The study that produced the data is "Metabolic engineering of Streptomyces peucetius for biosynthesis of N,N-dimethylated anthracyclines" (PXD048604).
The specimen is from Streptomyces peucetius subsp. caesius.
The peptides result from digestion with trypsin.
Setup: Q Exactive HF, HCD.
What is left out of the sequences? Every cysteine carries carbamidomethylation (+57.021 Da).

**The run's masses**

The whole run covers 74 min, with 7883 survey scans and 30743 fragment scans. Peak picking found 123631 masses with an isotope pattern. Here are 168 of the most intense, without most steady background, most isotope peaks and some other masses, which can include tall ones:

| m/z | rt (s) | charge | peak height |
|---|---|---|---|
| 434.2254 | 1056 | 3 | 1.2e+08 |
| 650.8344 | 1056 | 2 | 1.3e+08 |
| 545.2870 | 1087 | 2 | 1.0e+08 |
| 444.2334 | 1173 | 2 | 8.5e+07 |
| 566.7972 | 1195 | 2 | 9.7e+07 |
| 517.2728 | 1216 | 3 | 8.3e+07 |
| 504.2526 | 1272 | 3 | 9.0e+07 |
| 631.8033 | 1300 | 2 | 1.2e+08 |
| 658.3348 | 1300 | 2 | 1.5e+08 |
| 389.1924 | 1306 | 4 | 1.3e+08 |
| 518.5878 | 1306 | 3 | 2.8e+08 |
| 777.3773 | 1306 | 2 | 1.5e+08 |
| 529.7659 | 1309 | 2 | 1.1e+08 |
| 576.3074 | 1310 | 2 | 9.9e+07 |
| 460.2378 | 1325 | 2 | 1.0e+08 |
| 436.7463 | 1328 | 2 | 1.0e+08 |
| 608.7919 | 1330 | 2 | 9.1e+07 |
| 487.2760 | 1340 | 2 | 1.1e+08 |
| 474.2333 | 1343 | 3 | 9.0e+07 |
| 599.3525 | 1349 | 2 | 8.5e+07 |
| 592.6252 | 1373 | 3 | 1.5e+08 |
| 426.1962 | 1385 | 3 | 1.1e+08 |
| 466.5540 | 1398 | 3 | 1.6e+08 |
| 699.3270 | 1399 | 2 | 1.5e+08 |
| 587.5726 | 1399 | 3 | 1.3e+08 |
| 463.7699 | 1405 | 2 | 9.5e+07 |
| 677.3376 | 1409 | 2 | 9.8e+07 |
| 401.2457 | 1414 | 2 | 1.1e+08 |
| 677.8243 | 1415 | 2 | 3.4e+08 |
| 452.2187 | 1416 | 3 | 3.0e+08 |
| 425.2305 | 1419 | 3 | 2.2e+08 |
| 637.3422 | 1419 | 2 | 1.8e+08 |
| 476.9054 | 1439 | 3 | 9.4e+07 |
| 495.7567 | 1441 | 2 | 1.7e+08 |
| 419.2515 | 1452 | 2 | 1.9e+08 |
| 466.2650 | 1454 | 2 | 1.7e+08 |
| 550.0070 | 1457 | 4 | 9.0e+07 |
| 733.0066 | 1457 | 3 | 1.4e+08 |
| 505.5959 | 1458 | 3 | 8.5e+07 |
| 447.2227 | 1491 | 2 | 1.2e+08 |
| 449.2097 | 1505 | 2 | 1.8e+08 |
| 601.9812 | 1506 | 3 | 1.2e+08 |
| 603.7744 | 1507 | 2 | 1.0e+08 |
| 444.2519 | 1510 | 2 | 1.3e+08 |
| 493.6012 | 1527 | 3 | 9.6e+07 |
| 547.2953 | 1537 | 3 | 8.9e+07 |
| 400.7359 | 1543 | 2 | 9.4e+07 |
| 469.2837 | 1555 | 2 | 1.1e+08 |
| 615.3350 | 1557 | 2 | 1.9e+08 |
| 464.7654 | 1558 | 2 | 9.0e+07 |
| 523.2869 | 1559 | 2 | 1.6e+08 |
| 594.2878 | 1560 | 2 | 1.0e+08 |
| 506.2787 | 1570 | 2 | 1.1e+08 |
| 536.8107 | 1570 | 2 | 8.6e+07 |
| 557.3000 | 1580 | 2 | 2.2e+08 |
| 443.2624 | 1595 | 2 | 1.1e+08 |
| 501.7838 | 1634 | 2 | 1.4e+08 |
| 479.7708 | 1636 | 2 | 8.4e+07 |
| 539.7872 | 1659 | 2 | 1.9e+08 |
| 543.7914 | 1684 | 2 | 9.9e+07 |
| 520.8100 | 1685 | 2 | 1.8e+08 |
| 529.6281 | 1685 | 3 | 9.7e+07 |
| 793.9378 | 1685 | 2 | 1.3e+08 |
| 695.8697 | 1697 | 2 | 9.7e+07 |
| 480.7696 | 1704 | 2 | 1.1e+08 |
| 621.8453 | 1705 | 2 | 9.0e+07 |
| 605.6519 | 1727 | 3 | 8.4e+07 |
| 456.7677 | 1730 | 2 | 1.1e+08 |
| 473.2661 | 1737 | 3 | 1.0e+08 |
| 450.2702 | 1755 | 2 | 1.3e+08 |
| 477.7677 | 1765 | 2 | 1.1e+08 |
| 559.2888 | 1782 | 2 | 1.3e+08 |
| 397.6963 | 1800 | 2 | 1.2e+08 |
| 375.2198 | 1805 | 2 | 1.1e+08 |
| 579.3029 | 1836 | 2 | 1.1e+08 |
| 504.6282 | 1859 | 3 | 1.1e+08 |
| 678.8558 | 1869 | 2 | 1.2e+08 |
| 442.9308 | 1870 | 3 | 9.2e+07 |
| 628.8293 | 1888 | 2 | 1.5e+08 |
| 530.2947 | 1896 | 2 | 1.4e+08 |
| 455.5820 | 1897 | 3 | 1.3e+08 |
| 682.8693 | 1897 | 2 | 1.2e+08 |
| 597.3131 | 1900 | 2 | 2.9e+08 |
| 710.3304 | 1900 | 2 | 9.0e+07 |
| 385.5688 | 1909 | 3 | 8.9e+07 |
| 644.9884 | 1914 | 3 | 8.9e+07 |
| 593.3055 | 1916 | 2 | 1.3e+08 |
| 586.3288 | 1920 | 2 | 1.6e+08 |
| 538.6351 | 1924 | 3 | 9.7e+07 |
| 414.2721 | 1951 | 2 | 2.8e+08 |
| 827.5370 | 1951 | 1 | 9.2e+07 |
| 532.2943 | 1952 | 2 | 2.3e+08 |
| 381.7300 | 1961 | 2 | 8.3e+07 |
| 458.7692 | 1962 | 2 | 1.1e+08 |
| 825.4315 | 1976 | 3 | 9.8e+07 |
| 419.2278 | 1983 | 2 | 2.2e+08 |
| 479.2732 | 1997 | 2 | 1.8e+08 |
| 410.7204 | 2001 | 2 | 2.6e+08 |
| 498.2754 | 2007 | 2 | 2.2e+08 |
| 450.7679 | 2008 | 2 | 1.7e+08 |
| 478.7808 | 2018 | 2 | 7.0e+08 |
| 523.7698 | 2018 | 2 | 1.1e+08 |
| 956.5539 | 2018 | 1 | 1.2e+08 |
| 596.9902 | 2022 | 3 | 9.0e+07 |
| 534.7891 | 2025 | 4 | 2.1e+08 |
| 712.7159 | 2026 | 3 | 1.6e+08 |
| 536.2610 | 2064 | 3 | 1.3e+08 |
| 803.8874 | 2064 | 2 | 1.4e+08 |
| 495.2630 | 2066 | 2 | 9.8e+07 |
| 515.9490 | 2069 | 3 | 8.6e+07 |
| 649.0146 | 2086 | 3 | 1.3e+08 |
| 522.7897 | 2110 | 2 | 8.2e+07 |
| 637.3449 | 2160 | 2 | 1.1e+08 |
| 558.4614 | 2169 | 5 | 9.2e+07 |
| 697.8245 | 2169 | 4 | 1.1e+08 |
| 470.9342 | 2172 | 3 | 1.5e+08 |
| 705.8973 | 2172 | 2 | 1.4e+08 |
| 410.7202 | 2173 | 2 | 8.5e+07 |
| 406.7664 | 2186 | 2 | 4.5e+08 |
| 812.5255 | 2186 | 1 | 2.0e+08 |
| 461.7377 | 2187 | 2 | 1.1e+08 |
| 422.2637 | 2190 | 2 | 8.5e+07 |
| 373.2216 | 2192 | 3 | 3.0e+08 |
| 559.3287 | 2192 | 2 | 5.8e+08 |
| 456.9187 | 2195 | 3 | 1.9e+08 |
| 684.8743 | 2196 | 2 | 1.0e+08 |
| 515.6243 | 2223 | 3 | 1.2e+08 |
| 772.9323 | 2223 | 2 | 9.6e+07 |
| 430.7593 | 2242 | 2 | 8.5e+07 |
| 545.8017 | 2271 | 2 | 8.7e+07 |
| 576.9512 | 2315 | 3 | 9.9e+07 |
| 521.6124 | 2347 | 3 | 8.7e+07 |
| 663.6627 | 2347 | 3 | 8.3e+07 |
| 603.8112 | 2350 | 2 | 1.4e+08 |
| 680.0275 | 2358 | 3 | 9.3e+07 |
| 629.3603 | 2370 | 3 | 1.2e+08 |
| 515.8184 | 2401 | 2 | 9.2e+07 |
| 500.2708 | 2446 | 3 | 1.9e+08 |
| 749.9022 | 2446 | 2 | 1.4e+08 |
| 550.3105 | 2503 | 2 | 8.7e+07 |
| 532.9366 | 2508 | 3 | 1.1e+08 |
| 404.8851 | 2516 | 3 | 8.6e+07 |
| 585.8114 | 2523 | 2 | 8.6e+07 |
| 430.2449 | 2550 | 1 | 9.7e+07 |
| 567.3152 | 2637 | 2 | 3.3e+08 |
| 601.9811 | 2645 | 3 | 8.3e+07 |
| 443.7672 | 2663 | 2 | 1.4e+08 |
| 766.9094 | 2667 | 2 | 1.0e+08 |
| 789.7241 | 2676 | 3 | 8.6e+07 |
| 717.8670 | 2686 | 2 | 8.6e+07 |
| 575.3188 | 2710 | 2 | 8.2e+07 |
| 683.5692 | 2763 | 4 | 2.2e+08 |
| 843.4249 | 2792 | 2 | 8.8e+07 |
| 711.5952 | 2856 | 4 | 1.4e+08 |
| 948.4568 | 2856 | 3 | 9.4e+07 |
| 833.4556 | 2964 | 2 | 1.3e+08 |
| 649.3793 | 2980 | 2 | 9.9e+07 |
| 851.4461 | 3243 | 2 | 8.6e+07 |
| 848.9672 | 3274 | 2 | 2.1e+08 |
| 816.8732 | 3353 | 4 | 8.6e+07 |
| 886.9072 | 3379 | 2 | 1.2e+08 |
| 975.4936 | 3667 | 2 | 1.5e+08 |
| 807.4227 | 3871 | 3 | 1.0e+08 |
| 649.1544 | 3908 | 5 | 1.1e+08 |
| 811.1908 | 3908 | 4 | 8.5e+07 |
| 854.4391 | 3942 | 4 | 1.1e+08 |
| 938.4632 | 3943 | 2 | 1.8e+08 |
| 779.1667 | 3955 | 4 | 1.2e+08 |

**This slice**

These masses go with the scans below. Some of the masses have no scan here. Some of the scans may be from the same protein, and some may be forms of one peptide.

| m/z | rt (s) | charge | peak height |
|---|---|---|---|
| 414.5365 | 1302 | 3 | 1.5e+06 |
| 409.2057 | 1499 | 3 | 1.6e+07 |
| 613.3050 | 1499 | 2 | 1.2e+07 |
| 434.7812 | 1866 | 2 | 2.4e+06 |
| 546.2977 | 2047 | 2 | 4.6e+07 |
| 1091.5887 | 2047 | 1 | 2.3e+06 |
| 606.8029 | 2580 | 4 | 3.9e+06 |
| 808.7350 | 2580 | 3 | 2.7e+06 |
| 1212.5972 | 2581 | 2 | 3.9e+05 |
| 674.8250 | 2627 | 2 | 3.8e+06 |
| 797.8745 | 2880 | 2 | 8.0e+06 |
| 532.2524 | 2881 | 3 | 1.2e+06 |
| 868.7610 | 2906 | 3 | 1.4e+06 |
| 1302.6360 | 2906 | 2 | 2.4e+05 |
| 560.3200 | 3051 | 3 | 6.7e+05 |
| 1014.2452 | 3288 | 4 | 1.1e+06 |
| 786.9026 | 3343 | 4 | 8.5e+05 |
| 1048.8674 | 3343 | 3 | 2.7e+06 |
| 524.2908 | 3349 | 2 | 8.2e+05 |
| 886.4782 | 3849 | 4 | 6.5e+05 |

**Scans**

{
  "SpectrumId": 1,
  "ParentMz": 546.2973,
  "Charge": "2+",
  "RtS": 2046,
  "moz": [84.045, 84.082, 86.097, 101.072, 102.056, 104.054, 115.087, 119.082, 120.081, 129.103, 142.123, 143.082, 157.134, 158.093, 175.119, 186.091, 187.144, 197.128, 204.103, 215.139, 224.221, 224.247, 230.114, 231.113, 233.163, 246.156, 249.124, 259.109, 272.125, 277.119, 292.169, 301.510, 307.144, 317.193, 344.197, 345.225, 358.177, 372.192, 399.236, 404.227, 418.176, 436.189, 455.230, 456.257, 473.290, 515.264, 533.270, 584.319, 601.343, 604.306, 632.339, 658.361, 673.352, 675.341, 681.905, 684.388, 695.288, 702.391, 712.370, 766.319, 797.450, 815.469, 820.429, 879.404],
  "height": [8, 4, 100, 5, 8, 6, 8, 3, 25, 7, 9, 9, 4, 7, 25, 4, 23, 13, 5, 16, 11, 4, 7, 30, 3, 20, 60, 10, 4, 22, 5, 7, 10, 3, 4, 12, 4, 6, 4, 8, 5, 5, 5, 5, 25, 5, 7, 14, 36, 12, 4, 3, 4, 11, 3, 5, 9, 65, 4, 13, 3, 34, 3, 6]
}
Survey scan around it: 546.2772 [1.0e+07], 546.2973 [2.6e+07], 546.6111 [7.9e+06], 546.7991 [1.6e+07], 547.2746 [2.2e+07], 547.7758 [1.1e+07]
Potential peptides:
1. EFLTQQVAR | 0.99
Assigned peaks:
- 175.119: y1
- 246.156: y2
- 345.225: y3
- 601.343: y5
- 702.391: y6
- 815.469: y7
- 277.119: b2
- 158.093: y1-NH3
- 456.257: y4-NH3
- 584.319: y5-NH3
- 399.236: y7-H2O^2
- 259.109: b2-H2O
- 372.192: b3-H2O
- 102.056: a1
- 249.124: a2
- 187.144: internal-LT-CO
- 197.128: internal-LT-H2O
- 215.139: internal-LT
- 230.114: internal-TQ
- 84.045: imm(E-H2O)
- 86.097: imm(L/I)
- 101.072: imm(Q)
- 120.081: imm(F)

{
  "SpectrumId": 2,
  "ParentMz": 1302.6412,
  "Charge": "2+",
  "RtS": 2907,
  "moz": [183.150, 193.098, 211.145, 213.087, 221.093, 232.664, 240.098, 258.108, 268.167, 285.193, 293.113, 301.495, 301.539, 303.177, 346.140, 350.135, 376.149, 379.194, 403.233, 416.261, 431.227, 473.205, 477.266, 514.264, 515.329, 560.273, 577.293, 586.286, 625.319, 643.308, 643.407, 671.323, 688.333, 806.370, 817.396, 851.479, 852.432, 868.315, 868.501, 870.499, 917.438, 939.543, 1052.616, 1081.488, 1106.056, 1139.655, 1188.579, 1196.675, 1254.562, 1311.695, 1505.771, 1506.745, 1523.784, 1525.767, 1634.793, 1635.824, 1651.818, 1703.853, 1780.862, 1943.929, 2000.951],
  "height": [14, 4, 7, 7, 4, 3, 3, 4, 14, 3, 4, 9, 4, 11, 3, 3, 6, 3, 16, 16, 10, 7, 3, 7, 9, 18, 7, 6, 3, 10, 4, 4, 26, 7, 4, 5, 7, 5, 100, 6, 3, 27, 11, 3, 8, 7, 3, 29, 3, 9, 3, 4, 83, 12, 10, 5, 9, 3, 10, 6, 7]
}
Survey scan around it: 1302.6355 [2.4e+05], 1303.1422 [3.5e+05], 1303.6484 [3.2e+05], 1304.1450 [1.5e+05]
Potential peptides:
1. ETYPLGYEQPDDGSLAPQQVIQR | 0.99
Assigned peaks:
- 303.177: y2
- 416.261: y3
- 515.329: y4
- 868.501: y7
- 939.543: y8
- 1052.616: y9
- 1139.655: y10
- 1196.675: y11
- 1311.695: y12
- 1523.784: y14
- 1651.818: y15
- 1780.862: y16
- 1943.929: y17
- 2000.951: y18
- 1106.056: y20^2
- 1081.488: b9
- 851.479: y7-NH3
- 1505.771: y14-H2O
- 1506.745: y14-NH3
- 1634.793: y15-NH3
- 213.087: b2-H2O
- 376.149: b3-H2O
- 473.205: b4-H2O
- 586.286: b5-H2O
- 643.308: b6-H2O
- 806.370: b7-H2O
- 183.150: internal-PL-CO
- 193.098: internal-GY-CO
- 211.145: internal-PL
- 221.093: internal-GY
- 240.098: internal-EQ-H2O
- 258.108: internal-EQ
- 268.167: internal-PLG
- 293.113: internal-YE
- 350.135: internal-GYE
- 431.227: internal-YPLG
- 560.273: internal-PLGYE
- 688.333: internal-PLGYEQ

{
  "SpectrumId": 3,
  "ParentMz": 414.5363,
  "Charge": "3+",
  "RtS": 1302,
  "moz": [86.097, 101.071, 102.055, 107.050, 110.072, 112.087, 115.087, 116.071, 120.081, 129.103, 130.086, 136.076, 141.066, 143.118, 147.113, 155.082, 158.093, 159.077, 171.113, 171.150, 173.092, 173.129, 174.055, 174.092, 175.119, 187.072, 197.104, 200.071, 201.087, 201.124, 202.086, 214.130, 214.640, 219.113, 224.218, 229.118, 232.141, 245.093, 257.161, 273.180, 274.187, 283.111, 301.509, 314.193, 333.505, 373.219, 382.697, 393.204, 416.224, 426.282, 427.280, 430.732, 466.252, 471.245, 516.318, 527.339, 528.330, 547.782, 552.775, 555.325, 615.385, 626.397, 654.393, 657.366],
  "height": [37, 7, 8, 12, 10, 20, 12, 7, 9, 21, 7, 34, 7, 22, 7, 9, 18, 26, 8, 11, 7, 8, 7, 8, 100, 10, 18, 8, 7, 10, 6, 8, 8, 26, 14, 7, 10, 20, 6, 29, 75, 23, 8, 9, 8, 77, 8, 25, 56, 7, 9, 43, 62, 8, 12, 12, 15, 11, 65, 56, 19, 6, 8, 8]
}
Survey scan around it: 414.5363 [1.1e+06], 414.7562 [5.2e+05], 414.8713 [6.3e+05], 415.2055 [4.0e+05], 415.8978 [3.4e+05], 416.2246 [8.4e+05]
Potential peptides:
1. M[Oxidation]YADAETIRR | 0.99
Assigned peaks:
- 175.119: y1
- 273.180: y4^2
- 373.219: y6^2
- 430.732: y7^2
- 466.252: y8^2
- 547.782: y9^2
- 158.093: y1-NH3
- 314.193: y2-NH3
- 427.280: y3-NH3
- 527.339: y4-H2O
- 528.330: y4-NH3
- 657.366: y5-NH3
- 283.111: a2
- 393.204: precursor-CH4SO^3
- 86.097: imm(L/I)
- 102.055: imm(E)
- 112.087: imm(R-NH3)
- 136.076: imm(Y)

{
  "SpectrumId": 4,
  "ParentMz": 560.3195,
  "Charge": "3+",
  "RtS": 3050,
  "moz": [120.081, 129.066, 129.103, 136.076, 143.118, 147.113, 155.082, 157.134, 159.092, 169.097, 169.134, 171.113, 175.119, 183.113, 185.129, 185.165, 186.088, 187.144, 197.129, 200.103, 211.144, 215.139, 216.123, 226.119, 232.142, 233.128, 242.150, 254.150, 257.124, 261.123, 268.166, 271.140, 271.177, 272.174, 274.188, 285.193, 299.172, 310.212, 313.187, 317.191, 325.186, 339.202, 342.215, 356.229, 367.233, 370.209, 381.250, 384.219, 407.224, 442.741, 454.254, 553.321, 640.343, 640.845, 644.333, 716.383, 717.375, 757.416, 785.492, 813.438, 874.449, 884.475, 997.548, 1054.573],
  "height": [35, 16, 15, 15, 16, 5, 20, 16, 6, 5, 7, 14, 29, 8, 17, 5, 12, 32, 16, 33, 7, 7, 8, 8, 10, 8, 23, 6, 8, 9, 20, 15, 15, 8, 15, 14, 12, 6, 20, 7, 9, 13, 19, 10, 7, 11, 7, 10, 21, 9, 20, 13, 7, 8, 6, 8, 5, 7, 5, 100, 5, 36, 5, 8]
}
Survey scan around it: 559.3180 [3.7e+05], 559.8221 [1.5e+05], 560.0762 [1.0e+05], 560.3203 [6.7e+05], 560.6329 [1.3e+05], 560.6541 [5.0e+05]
Potential peptides:
1. AGALALGAGLAPYVHAAR | 0.99
Assigned peaks:
- 175.119: y1
- 317.191: y3
- 454.254: y4
- 553.321: y5
- 716.383: y6
- 813.438: y7
- 407.224: y7^2
- 884.475: y8
- 442.741: y8^2
- 997.548: y9
- 1054.573: y10
- 129.066: b2
- 200.103: b3
- 313.187: b4
- 384.219: b5
- 285.193: a4
- 356.229: a5
- 186.088: internal-GAG
- 242.150: internal-GAL
- 299.172: internal-LGAG
- 339.202: internal-GLAP
- 136.076: imm(Y)

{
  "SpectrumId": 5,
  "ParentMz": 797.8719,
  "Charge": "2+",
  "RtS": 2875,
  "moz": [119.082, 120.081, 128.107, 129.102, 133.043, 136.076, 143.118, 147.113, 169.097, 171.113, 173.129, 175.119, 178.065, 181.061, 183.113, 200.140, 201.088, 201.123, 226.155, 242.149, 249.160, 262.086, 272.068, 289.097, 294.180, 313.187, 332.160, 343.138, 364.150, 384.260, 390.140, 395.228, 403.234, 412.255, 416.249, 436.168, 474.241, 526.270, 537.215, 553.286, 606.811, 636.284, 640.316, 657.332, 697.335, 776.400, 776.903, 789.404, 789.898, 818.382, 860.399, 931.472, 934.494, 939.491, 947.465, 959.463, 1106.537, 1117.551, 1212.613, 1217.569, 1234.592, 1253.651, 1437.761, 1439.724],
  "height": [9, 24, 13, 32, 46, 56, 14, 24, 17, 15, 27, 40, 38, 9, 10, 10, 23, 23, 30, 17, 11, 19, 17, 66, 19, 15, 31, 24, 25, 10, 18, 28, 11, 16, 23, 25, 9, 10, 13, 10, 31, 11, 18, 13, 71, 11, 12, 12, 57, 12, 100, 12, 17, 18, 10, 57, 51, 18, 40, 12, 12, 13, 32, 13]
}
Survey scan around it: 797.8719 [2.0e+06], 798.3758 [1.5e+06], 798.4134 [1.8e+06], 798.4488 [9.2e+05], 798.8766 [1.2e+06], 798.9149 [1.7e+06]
Potential peptides:
1. VTCQFVYGGGMTFK | 0.99
Assigned peaks:
- 147.113: y1
- 294.180: y2
- 395.228: y3
- 526.270: y4
- 640.316: y6
- 697.335: y7
- 860.399: y8
- 959.463: y9
- 1106.537: y10
- 1234.592: y11
- 201.123: b2
- 636.284: b5
- 129.102: y1-H2O
- 1217.569: y11-NH3
- 183.113: b2-H2O
- 173.129: a2
- 436.168: internal-CQF
- 537.215: internal-TCQF
- 120.081: imm(F)
- 133.043: imm(C(cam))
- 136.076: imm(Y)

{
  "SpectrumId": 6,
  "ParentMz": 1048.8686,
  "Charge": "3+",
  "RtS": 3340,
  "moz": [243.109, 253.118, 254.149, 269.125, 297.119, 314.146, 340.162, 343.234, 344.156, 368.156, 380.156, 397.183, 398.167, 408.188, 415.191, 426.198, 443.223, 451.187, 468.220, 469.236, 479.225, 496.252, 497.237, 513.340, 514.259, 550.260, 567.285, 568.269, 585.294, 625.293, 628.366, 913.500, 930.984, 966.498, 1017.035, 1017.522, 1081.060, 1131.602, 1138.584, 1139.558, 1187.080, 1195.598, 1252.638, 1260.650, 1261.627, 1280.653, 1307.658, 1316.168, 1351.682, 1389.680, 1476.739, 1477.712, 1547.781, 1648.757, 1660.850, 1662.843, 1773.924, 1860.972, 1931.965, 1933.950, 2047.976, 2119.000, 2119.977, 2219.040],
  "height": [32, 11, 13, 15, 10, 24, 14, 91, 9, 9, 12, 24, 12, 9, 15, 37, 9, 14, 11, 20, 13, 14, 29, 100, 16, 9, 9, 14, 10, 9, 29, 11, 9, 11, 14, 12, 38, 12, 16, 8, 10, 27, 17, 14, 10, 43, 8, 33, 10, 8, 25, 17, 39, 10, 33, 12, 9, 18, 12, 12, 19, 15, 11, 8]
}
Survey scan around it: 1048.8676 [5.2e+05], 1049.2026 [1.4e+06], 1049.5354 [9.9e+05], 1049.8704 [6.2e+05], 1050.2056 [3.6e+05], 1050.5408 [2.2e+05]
Potential peptides:
1. VTAGNAAGLNDGATASIIASEEFAREN[Deamidated]GLPVK | 0.99
Assigned peaks:
- 343.234: y3
- 513.340: y5
- 628.366: y6
- 913.500: y8
- 1131.602: y10
- 1260.650: y11
- 1389.680: y12
- 1476.739: y13
- 1547.781: y14
- 1660.850: y15
- 1773.924: y16
- 1860.972: y17
- 930.984: y17^2
- 966.498: y18^2
- 1017.035: y19^2
- 1081.060: y21^2
- 1138.584: y22^2
- 1195.598: y23^2
- 1280.653: y25^2
- 1316.168: y26^2
- 1351.682: y27^2
- 443.223: b5
- 514.259: b6
- 585.294: b7
- 1187.080: y23-NH3^2
- 1307.658: y26-NH3^2
- 254.149: b3-H2O
- 426.198: b5-NH3
- 496.252: b6-H2O
- 497.237: b6-NH3
- 567.285: b7-H2O
- 568.269: b7-NH3
- 625.293: b8-NH3
- 243.109: internal-AGN
- 314.146: internal-AGNA
- 344.156: internal-TAGN

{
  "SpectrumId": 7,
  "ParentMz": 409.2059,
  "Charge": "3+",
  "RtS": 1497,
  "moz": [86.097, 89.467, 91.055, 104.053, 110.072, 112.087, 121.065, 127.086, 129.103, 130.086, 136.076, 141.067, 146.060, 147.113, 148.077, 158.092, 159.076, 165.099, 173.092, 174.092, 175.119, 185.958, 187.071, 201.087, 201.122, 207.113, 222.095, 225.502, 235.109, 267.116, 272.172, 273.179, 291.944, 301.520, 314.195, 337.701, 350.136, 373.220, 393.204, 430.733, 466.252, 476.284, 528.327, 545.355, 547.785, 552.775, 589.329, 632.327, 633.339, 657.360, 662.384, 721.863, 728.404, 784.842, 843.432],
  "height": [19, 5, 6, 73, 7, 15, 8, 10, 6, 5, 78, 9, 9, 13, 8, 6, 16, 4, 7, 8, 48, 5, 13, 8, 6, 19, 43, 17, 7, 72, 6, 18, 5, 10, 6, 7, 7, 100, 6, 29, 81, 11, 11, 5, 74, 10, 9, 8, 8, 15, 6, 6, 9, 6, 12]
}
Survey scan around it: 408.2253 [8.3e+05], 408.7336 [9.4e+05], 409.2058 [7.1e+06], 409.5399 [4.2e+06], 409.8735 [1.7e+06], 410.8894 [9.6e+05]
Compared with scan 3, this peptide measures about 15.99 Da lighter. The peaks in common include scan 3's y1, y4^2, y6^2, y7^2, y8^2 and y9^2.
Potential peptides:
1. MYADAETIRR | 0.99
Assigned peaks:
- 175.119: y1
- 545.355: y4
- 273.179: y4^2
- 337.701: y5^2
- 373.220: y6^2
- 430.733: y7^2
- 466.252: y8^2
- 547.785: y9^2
- 158.092: y1-NH3
- 314.195: y2-NH3
- 528.327: y4-NH3
- 728.404: y6-NH3
- 843.432: y7-NH3
- 267.116: a2
- 159.076: internal-AD-CO
- 173.092: internal-AE-CO
- 187.071: internal-AD
- 201.087: internal-AE
- 207.113: internal-YA-CO
- 235.109: internal-YA
- 350.136: internal-YAD
- 86.097: imm(L/I)
- 104.053: imm(M)
- 112.087: imm(R-NH3)
- 136.076: imm(Y)

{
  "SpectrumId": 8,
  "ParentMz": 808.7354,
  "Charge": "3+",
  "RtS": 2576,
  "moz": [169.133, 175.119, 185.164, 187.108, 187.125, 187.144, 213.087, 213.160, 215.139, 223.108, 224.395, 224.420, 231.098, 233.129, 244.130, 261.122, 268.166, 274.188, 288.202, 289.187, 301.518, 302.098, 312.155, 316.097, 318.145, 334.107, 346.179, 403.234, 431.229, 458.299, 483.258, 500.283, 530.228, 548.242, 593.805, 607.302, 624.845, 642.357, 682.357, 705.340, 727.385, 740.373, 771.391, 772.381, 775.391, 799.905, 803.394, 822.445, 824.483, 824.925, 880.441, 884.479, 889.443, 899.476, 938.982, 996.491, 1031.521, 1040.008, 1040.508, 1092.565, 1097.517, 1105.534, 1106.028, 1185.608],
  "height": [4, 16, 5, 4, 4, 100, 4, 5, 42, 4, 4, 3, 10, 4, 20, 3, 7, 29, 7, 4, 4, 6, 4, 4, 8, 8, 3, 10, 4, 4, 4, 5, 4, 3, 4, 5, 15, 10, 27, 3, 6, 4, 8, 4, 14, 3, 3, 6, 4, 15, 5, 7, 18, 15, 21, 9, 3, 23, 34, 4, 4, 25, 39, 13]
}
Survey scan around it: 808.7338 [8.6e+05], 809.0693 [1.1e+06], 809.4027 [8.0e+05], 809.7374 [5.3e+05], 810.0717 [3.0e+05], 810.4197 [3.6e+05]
Potential peptides:
1. TLMSDVEVADDRHAIEAAPEVR | 0.99
Assigned peaks:
- 175.119: y1
- 274.188: y2
- 403.234: y3
- 500.283: y4
- 642.357: y6
- 771.391: y7
- 884.479: y8
- 624.845: y11^2
- 682.357: y12^2
- 775.391: y14^2
- 824.925: y15^2
- 889.443: y16^2
- 938.982: y17^2
- 996.491: y18^2
- 1040.008: y19^2
- 1105.534: y20^2
- 215.139: b2
- 346.179: b3
- 548.242: b5
- 483.258: y4-NH3
- 880.441: y16-H2O^2
- 530.228: b5-H2O
- 187.144: a2
- 302.098: internal-ADD
- 316.097: internal-MSD-H2O
- 334.107: internal-MSD
- 1040.508: y19^2 isotope
- 1106.028: y20^2 isotope

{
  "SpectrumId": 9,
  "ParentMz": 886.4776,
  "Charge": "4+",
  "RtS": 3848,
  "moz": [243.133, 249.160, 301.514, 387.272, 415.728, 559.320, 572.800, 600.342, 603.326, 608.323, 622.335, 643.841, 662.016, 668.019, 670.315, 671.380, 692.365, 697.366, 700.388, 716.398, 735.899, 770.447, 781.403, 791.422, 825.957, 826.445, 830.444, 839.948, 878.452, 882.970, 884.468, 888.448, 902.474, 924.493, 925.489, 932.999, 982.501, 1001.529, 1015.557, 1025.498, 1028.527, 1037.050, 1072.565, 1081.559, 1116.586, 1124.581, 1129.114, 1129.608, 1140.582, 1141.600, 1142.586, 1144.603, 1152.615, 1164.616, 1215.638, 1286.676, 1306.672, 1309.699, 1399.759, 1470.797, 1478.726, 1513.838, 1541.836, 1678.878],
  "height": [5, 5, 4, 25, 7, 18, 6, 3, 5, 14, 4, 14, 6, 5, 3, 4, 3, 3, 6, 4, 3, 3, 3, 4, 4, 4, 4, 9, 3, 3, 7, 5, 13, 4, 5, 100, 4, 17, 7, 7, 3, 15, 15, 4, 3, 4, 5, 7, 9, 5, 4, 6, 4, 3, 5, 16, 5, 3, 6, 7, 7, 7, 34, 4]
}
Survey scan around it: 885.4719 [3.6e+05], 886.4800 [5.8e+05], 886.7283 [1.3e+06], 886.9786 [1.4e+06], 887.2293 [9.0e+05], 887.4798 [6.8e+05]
Potential peptides:
1. GFRIELGEIEAALAAHPSVAQAAVVPDRDGDIVR | 0.99
Assigned peaks:
- 387.272: y3
- 559.320: y5
- 830.444: y7
- 415.728: y7^2
- 1141.600: y10
- 791.422: y15^2
- 884.468: y17^2
- 932.999: y18^2
- 622.335: y18^3
- 1001.529: y19^2
- 668.019: y19^3
- 1037.050: y20^2
- 1072.565: y21^2
- 1129.114: y22^2
- 1164.616: y23^2
- 603.326: b5
- 902.474: b8
- 1015.557: b9
- 1144.603: b10
- 572.800: b10^2
- 1215.638: b11
- 608.323: b11^2
- 1286.676: b12
- 643.841: b12^2
- 1399.759: b13
- 700.388: b13^2
- 1470.797: b14
- 735.899: b14^2
- 1541.836: b15
- 1678.878: b16
- 839.948: b16^2
- 1116.586: b22^2
- 1025.498: y9-NH3
- 1124.581: y10-NH3
- 924.493: y18-NH3^2
- 1028.527: y20-NH3^2
- 1513.838: a15
- 243.133: internal-IE
- 1129.608: y22^2 isotope

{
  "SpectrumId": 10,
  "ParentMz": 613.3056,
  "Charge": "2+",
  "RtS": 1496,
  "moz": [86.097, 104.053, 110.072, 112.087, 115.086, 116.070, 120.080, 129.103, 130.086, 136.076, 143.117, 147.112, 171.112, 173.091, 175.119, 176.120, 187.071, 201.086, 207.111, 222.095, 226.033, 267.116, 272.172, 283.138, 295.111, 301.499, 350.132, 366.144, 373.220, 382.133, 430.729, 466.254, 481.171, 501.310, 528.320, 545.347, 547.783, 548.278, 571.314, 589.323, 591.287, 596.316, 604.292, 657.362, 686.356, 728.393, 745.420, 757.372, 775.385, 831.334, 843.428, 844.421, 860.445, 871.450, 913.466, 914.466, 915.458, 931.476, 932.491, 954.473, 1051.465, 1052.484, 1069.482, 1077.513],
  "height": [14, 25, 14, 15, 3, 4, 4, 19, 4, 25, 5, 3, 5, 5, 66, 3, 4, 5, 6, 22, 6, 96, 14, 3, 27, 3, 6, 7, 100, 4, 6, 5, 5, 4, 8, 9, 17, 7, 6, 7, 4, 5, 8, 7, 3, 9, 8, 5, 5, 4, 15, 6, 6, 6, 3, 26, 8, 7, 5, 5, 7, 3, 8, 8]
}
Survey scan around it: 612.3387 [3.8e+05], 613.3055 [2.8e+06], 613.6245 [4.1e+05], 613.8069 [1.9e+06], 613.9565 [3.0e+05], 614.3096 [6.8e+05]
Same neutral mass as scan 7, at another charge and at about the same time. The peaks in common include that scan's y1, y4, y6^2, y7^2, y8^2 and y9^2.
Potential peptides:
1. MYADAETIRR | 0.99
Assigned peaks:
- 175.119: y1
- 545.347: y4
- 745.420: y6
- 373.220: y6^2
- 860.445: y7
- 430.729: y7^2
- 931.476: y8
- 466.254: y8^2
- 547.783: y9^2
- 295.111: b2
- 366.144: b3
- 481.171: b4
- 1051.465: b9
- 528.320: y4-NH3
- 657.362: y5-NH3
- 728.393: y6-NH3
- 843.428: y7-NH3
- 913.466: y8-H2O
- 914.466: y8-NH3
- 1077.513: y9-NH3
- 267.116: a2
- 604.292: precursor-H2O^2
- 173.091: internal-AE-CO
- 187.071: internal-AD
- 201.086: internal-AE
- 350.132: internal-YAD
- 86.097: imm(L/I)
- 104.053: imm(M)
- 112.087: imm(R-NH3)
- 136.076: imm(Y)

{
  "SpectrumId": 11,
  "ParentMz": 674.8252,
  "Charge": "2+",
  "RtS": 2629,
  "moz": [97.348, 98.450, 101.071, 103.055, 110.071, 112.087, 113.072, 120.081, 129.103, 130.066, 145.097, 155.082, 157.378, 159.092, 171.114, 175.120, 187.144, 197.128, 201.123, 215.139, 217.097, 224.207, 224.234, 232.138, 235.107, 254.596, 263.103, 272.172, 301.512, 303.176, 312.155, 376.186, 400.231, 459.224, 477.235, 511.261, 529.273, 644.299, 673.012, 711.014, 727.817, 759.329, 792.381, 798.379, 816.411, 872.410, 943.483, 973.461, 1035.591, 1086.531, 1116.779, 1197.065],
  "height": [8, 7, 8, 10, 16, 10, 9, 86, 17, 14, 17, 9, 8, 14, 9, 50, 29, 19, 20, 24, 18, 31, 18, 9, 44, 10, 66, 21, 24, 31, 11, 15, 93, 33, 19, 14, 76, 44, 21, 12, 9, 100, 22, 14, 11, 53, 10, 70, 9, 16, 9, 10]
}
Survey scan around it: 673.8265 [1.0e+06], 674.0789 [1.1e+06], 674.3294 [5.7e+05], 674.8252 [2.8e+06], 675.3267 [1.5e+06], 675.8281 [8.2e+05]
Potential peptides:
1. FDITIDDEPAGR | 0.99
Assigned peaks:
- 175.120: y1
- 232.138: y2
- 303.176: y3
- 400.231: y4
- 529.273: y5
- 644.299: y6
- 759.329: y7
- 872.410: y8
- 973.461: y9
- 1086.531: y10
- 263.103: b2
- 376.186: b3
- 477.235: b4
- 511.261: y5-H2O
- 459.224: b4-H2O
- 235.107: a2
- 187.144: internal-IT-CO
- 197.128: internal-IT-H2O
- 215.139: internal-IT
- 112.087: imm(R-NH3)
- 120.081: imm(F)

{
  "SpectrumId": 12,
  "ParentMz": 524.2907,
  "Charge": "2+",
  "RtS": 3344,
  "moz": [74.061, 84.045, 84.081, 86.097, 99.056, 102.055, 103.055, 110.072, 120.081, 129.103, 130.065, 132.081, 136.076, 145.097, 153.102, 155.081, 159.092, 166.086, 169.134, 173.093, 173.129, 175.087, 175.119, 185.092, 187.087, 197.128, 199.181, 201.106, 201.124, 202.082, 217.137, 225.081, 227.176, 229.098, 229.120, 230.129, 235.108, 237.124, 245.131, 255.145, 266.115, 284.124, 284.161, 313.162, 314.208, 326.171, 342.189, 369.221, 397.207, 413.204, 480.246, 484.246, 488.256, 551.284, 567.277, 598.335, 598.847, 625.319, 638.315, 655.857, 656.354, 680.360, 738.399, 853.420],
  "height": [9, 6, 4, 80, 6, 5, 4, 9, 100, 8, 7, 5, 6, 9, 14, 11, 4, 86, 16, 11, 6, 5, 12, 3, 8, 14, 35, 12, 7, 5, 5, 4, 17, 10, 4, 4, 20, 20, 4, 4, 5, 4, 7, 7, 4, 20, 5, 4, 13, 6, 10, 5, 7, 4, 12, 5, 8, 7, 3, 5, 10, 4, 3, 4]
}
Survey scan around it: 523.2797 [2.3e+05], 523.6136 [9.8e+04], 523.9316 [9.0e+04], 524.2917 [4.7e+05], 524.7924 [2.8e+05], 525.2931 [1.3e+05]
Potential peptides: unknown

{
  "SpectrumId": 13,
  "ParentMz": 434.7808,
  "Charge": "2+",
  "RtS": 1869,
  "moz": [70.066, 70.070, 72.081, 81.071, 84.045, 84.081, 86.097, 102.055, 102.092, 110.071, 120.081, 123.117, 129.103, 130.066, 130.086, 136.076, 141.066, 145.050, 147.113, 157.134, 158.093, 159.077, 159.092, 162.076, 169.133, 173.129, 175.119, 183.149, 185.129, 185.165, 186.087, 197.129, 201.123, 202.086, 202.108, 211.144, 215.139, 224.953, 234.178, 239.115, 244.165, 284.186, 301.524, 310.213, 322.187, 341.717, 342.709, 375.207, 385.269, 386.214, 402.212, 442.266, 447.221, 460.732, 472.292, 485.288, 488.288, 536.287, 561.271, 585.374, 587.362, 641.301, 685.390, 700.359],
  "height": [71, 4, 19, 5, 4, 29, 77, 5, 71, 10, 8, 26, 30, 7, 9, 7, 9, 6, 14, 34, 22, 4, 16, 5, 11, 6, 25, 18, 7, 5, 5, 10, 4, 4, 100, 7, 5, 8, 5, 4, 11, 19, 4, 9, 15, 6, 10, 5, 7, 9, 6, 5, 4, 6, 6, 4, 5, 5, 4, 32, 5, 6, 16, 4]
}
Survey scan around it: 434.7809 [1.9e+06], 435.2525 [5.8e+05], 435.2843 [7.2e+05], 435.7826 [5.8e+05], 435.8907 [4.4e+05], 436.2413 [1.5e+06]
Potential peptides: unknown

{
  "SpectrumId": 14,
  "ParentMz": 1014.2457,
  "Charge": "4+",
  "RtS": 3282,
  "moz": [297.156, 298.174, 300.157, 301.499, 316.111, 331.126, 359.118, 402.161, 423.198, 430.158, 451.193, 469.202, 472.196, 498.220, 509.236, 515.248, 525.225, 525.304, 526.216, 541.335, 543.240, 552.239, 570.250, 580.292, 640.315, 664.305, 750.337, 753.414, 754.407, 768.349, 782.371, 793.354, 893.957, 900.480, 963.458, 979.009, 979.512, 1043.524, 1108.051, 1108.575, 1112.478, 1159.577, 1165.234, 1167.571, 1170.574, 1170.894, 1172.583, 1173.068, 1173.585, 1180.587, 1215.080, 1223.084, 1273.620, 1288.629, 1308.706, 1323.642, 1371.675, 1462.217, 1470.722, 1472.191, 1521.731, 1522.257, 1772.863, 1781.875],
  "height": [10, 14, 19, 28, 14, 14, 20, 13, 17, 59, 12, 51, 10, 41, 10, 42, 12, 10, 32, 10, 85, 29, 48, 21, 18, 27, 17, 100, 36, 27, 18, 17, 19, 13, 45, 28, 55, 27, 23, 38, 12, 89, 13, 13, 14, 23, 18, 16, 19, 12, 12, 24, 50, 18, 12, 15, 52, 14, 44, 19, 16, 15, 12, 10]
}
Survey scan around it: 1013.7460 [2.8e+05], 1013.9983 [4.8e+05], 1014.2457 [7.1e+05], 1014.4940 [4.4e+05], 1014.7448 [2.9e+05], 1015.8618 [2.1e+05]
Potential peptides:
1. ADENIPAAGGDTPTPVTTEEEGLTQRIEPVGLETEMQR picked at isotope +2 | 0.90
Assigned peaks:
- 664.305: y5
- 793.354: y6
- 963.458: y8
- 1159.577: y10
- 580.292: y10^2
- 1288.629: y11
- 893.957: y15^2
- 979.009: y17^2
- 1043.524: y18^2
- 1108.051: y19^2
- 1172.583: y20^2
- 1223.084: y21^2
- 1273.620: y22^2
- 1371.675: y24^2
- 1470.722: y26^2
- 1170.574: y33^3
- 316.111: b3
- 430.158: b4
- 543.240: b5
- 782.371: b8
- 1112.478: b12
- 1462.217: y26-NH3^2
- 525.225: b5-H2O
- 526.216: b5-NH3
- 402.161: a4
- 515.248: a5
- 297.156: internal-PAAG
- 298.174: internal-TPV
- 300.157: internal-TPT
- 331.126: internal-GGDT
- 359.118: internal-DEN
- 469.202: internal-PAAGGD
- 979.512: y17^2 isotope

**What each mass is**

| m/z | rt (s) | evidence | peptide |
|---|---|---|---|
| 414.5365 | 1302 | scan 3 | M[Oxidation]YADAETIRR |
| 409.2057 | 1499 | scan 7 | MYADAETIRR |
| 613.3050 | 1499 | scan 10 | MYADAETIRR |
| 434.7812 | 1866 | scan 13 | unknown |
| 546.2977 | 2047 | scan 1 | EFLTQQVAR |
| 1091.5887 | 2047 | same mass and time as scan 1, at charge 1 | EFLTQQVAR |
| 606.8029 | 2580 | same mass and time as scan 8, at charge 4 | TLMSDVEVADDRHAIEAAPEVR |
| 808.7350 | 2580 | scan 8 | TLMSDVEVADDRHAIEAAPEVR |
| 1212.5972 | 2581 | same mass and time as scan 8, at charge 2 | TLMSDVEVADDRHAIEAAPEVR |
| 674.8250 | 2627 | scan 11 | FDITIDDEPAGR |
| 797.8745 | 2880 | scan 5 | VTCQFVYGGGMTFK |
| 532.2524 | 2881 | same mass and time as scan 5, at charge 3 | VTCQFVYGGGMTFK |
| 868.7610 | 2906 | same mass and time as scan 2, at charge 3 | ETYPLGYEQPDDGSLAPQQVIQR |
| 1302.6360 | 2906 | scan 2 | ETYPLGYEQPDDGSLAPQQVIQR |
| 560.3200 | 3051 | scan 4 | AGALALGAGLAPYVHAAR |
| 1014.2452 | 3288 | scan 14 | ADENIPAAGGDTPTPVTTEEEGLTQRIEPVGLETEMQR picked at isotope +2 |
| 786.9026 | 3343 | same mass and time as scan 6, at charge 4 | VTAGNAAGLNDGATASIIASEEFAREN[Deamidated]GLPVK |
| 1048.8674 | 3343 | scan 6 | VTAGNAAGLNDGATASIIASEEFAREN[Deamidated]GLPVK |
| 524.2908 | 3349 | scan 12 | unknown |
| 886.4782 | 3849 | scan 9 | GFRIELGEIEAALAAHPSVAQAAVVPDRDGDIVR |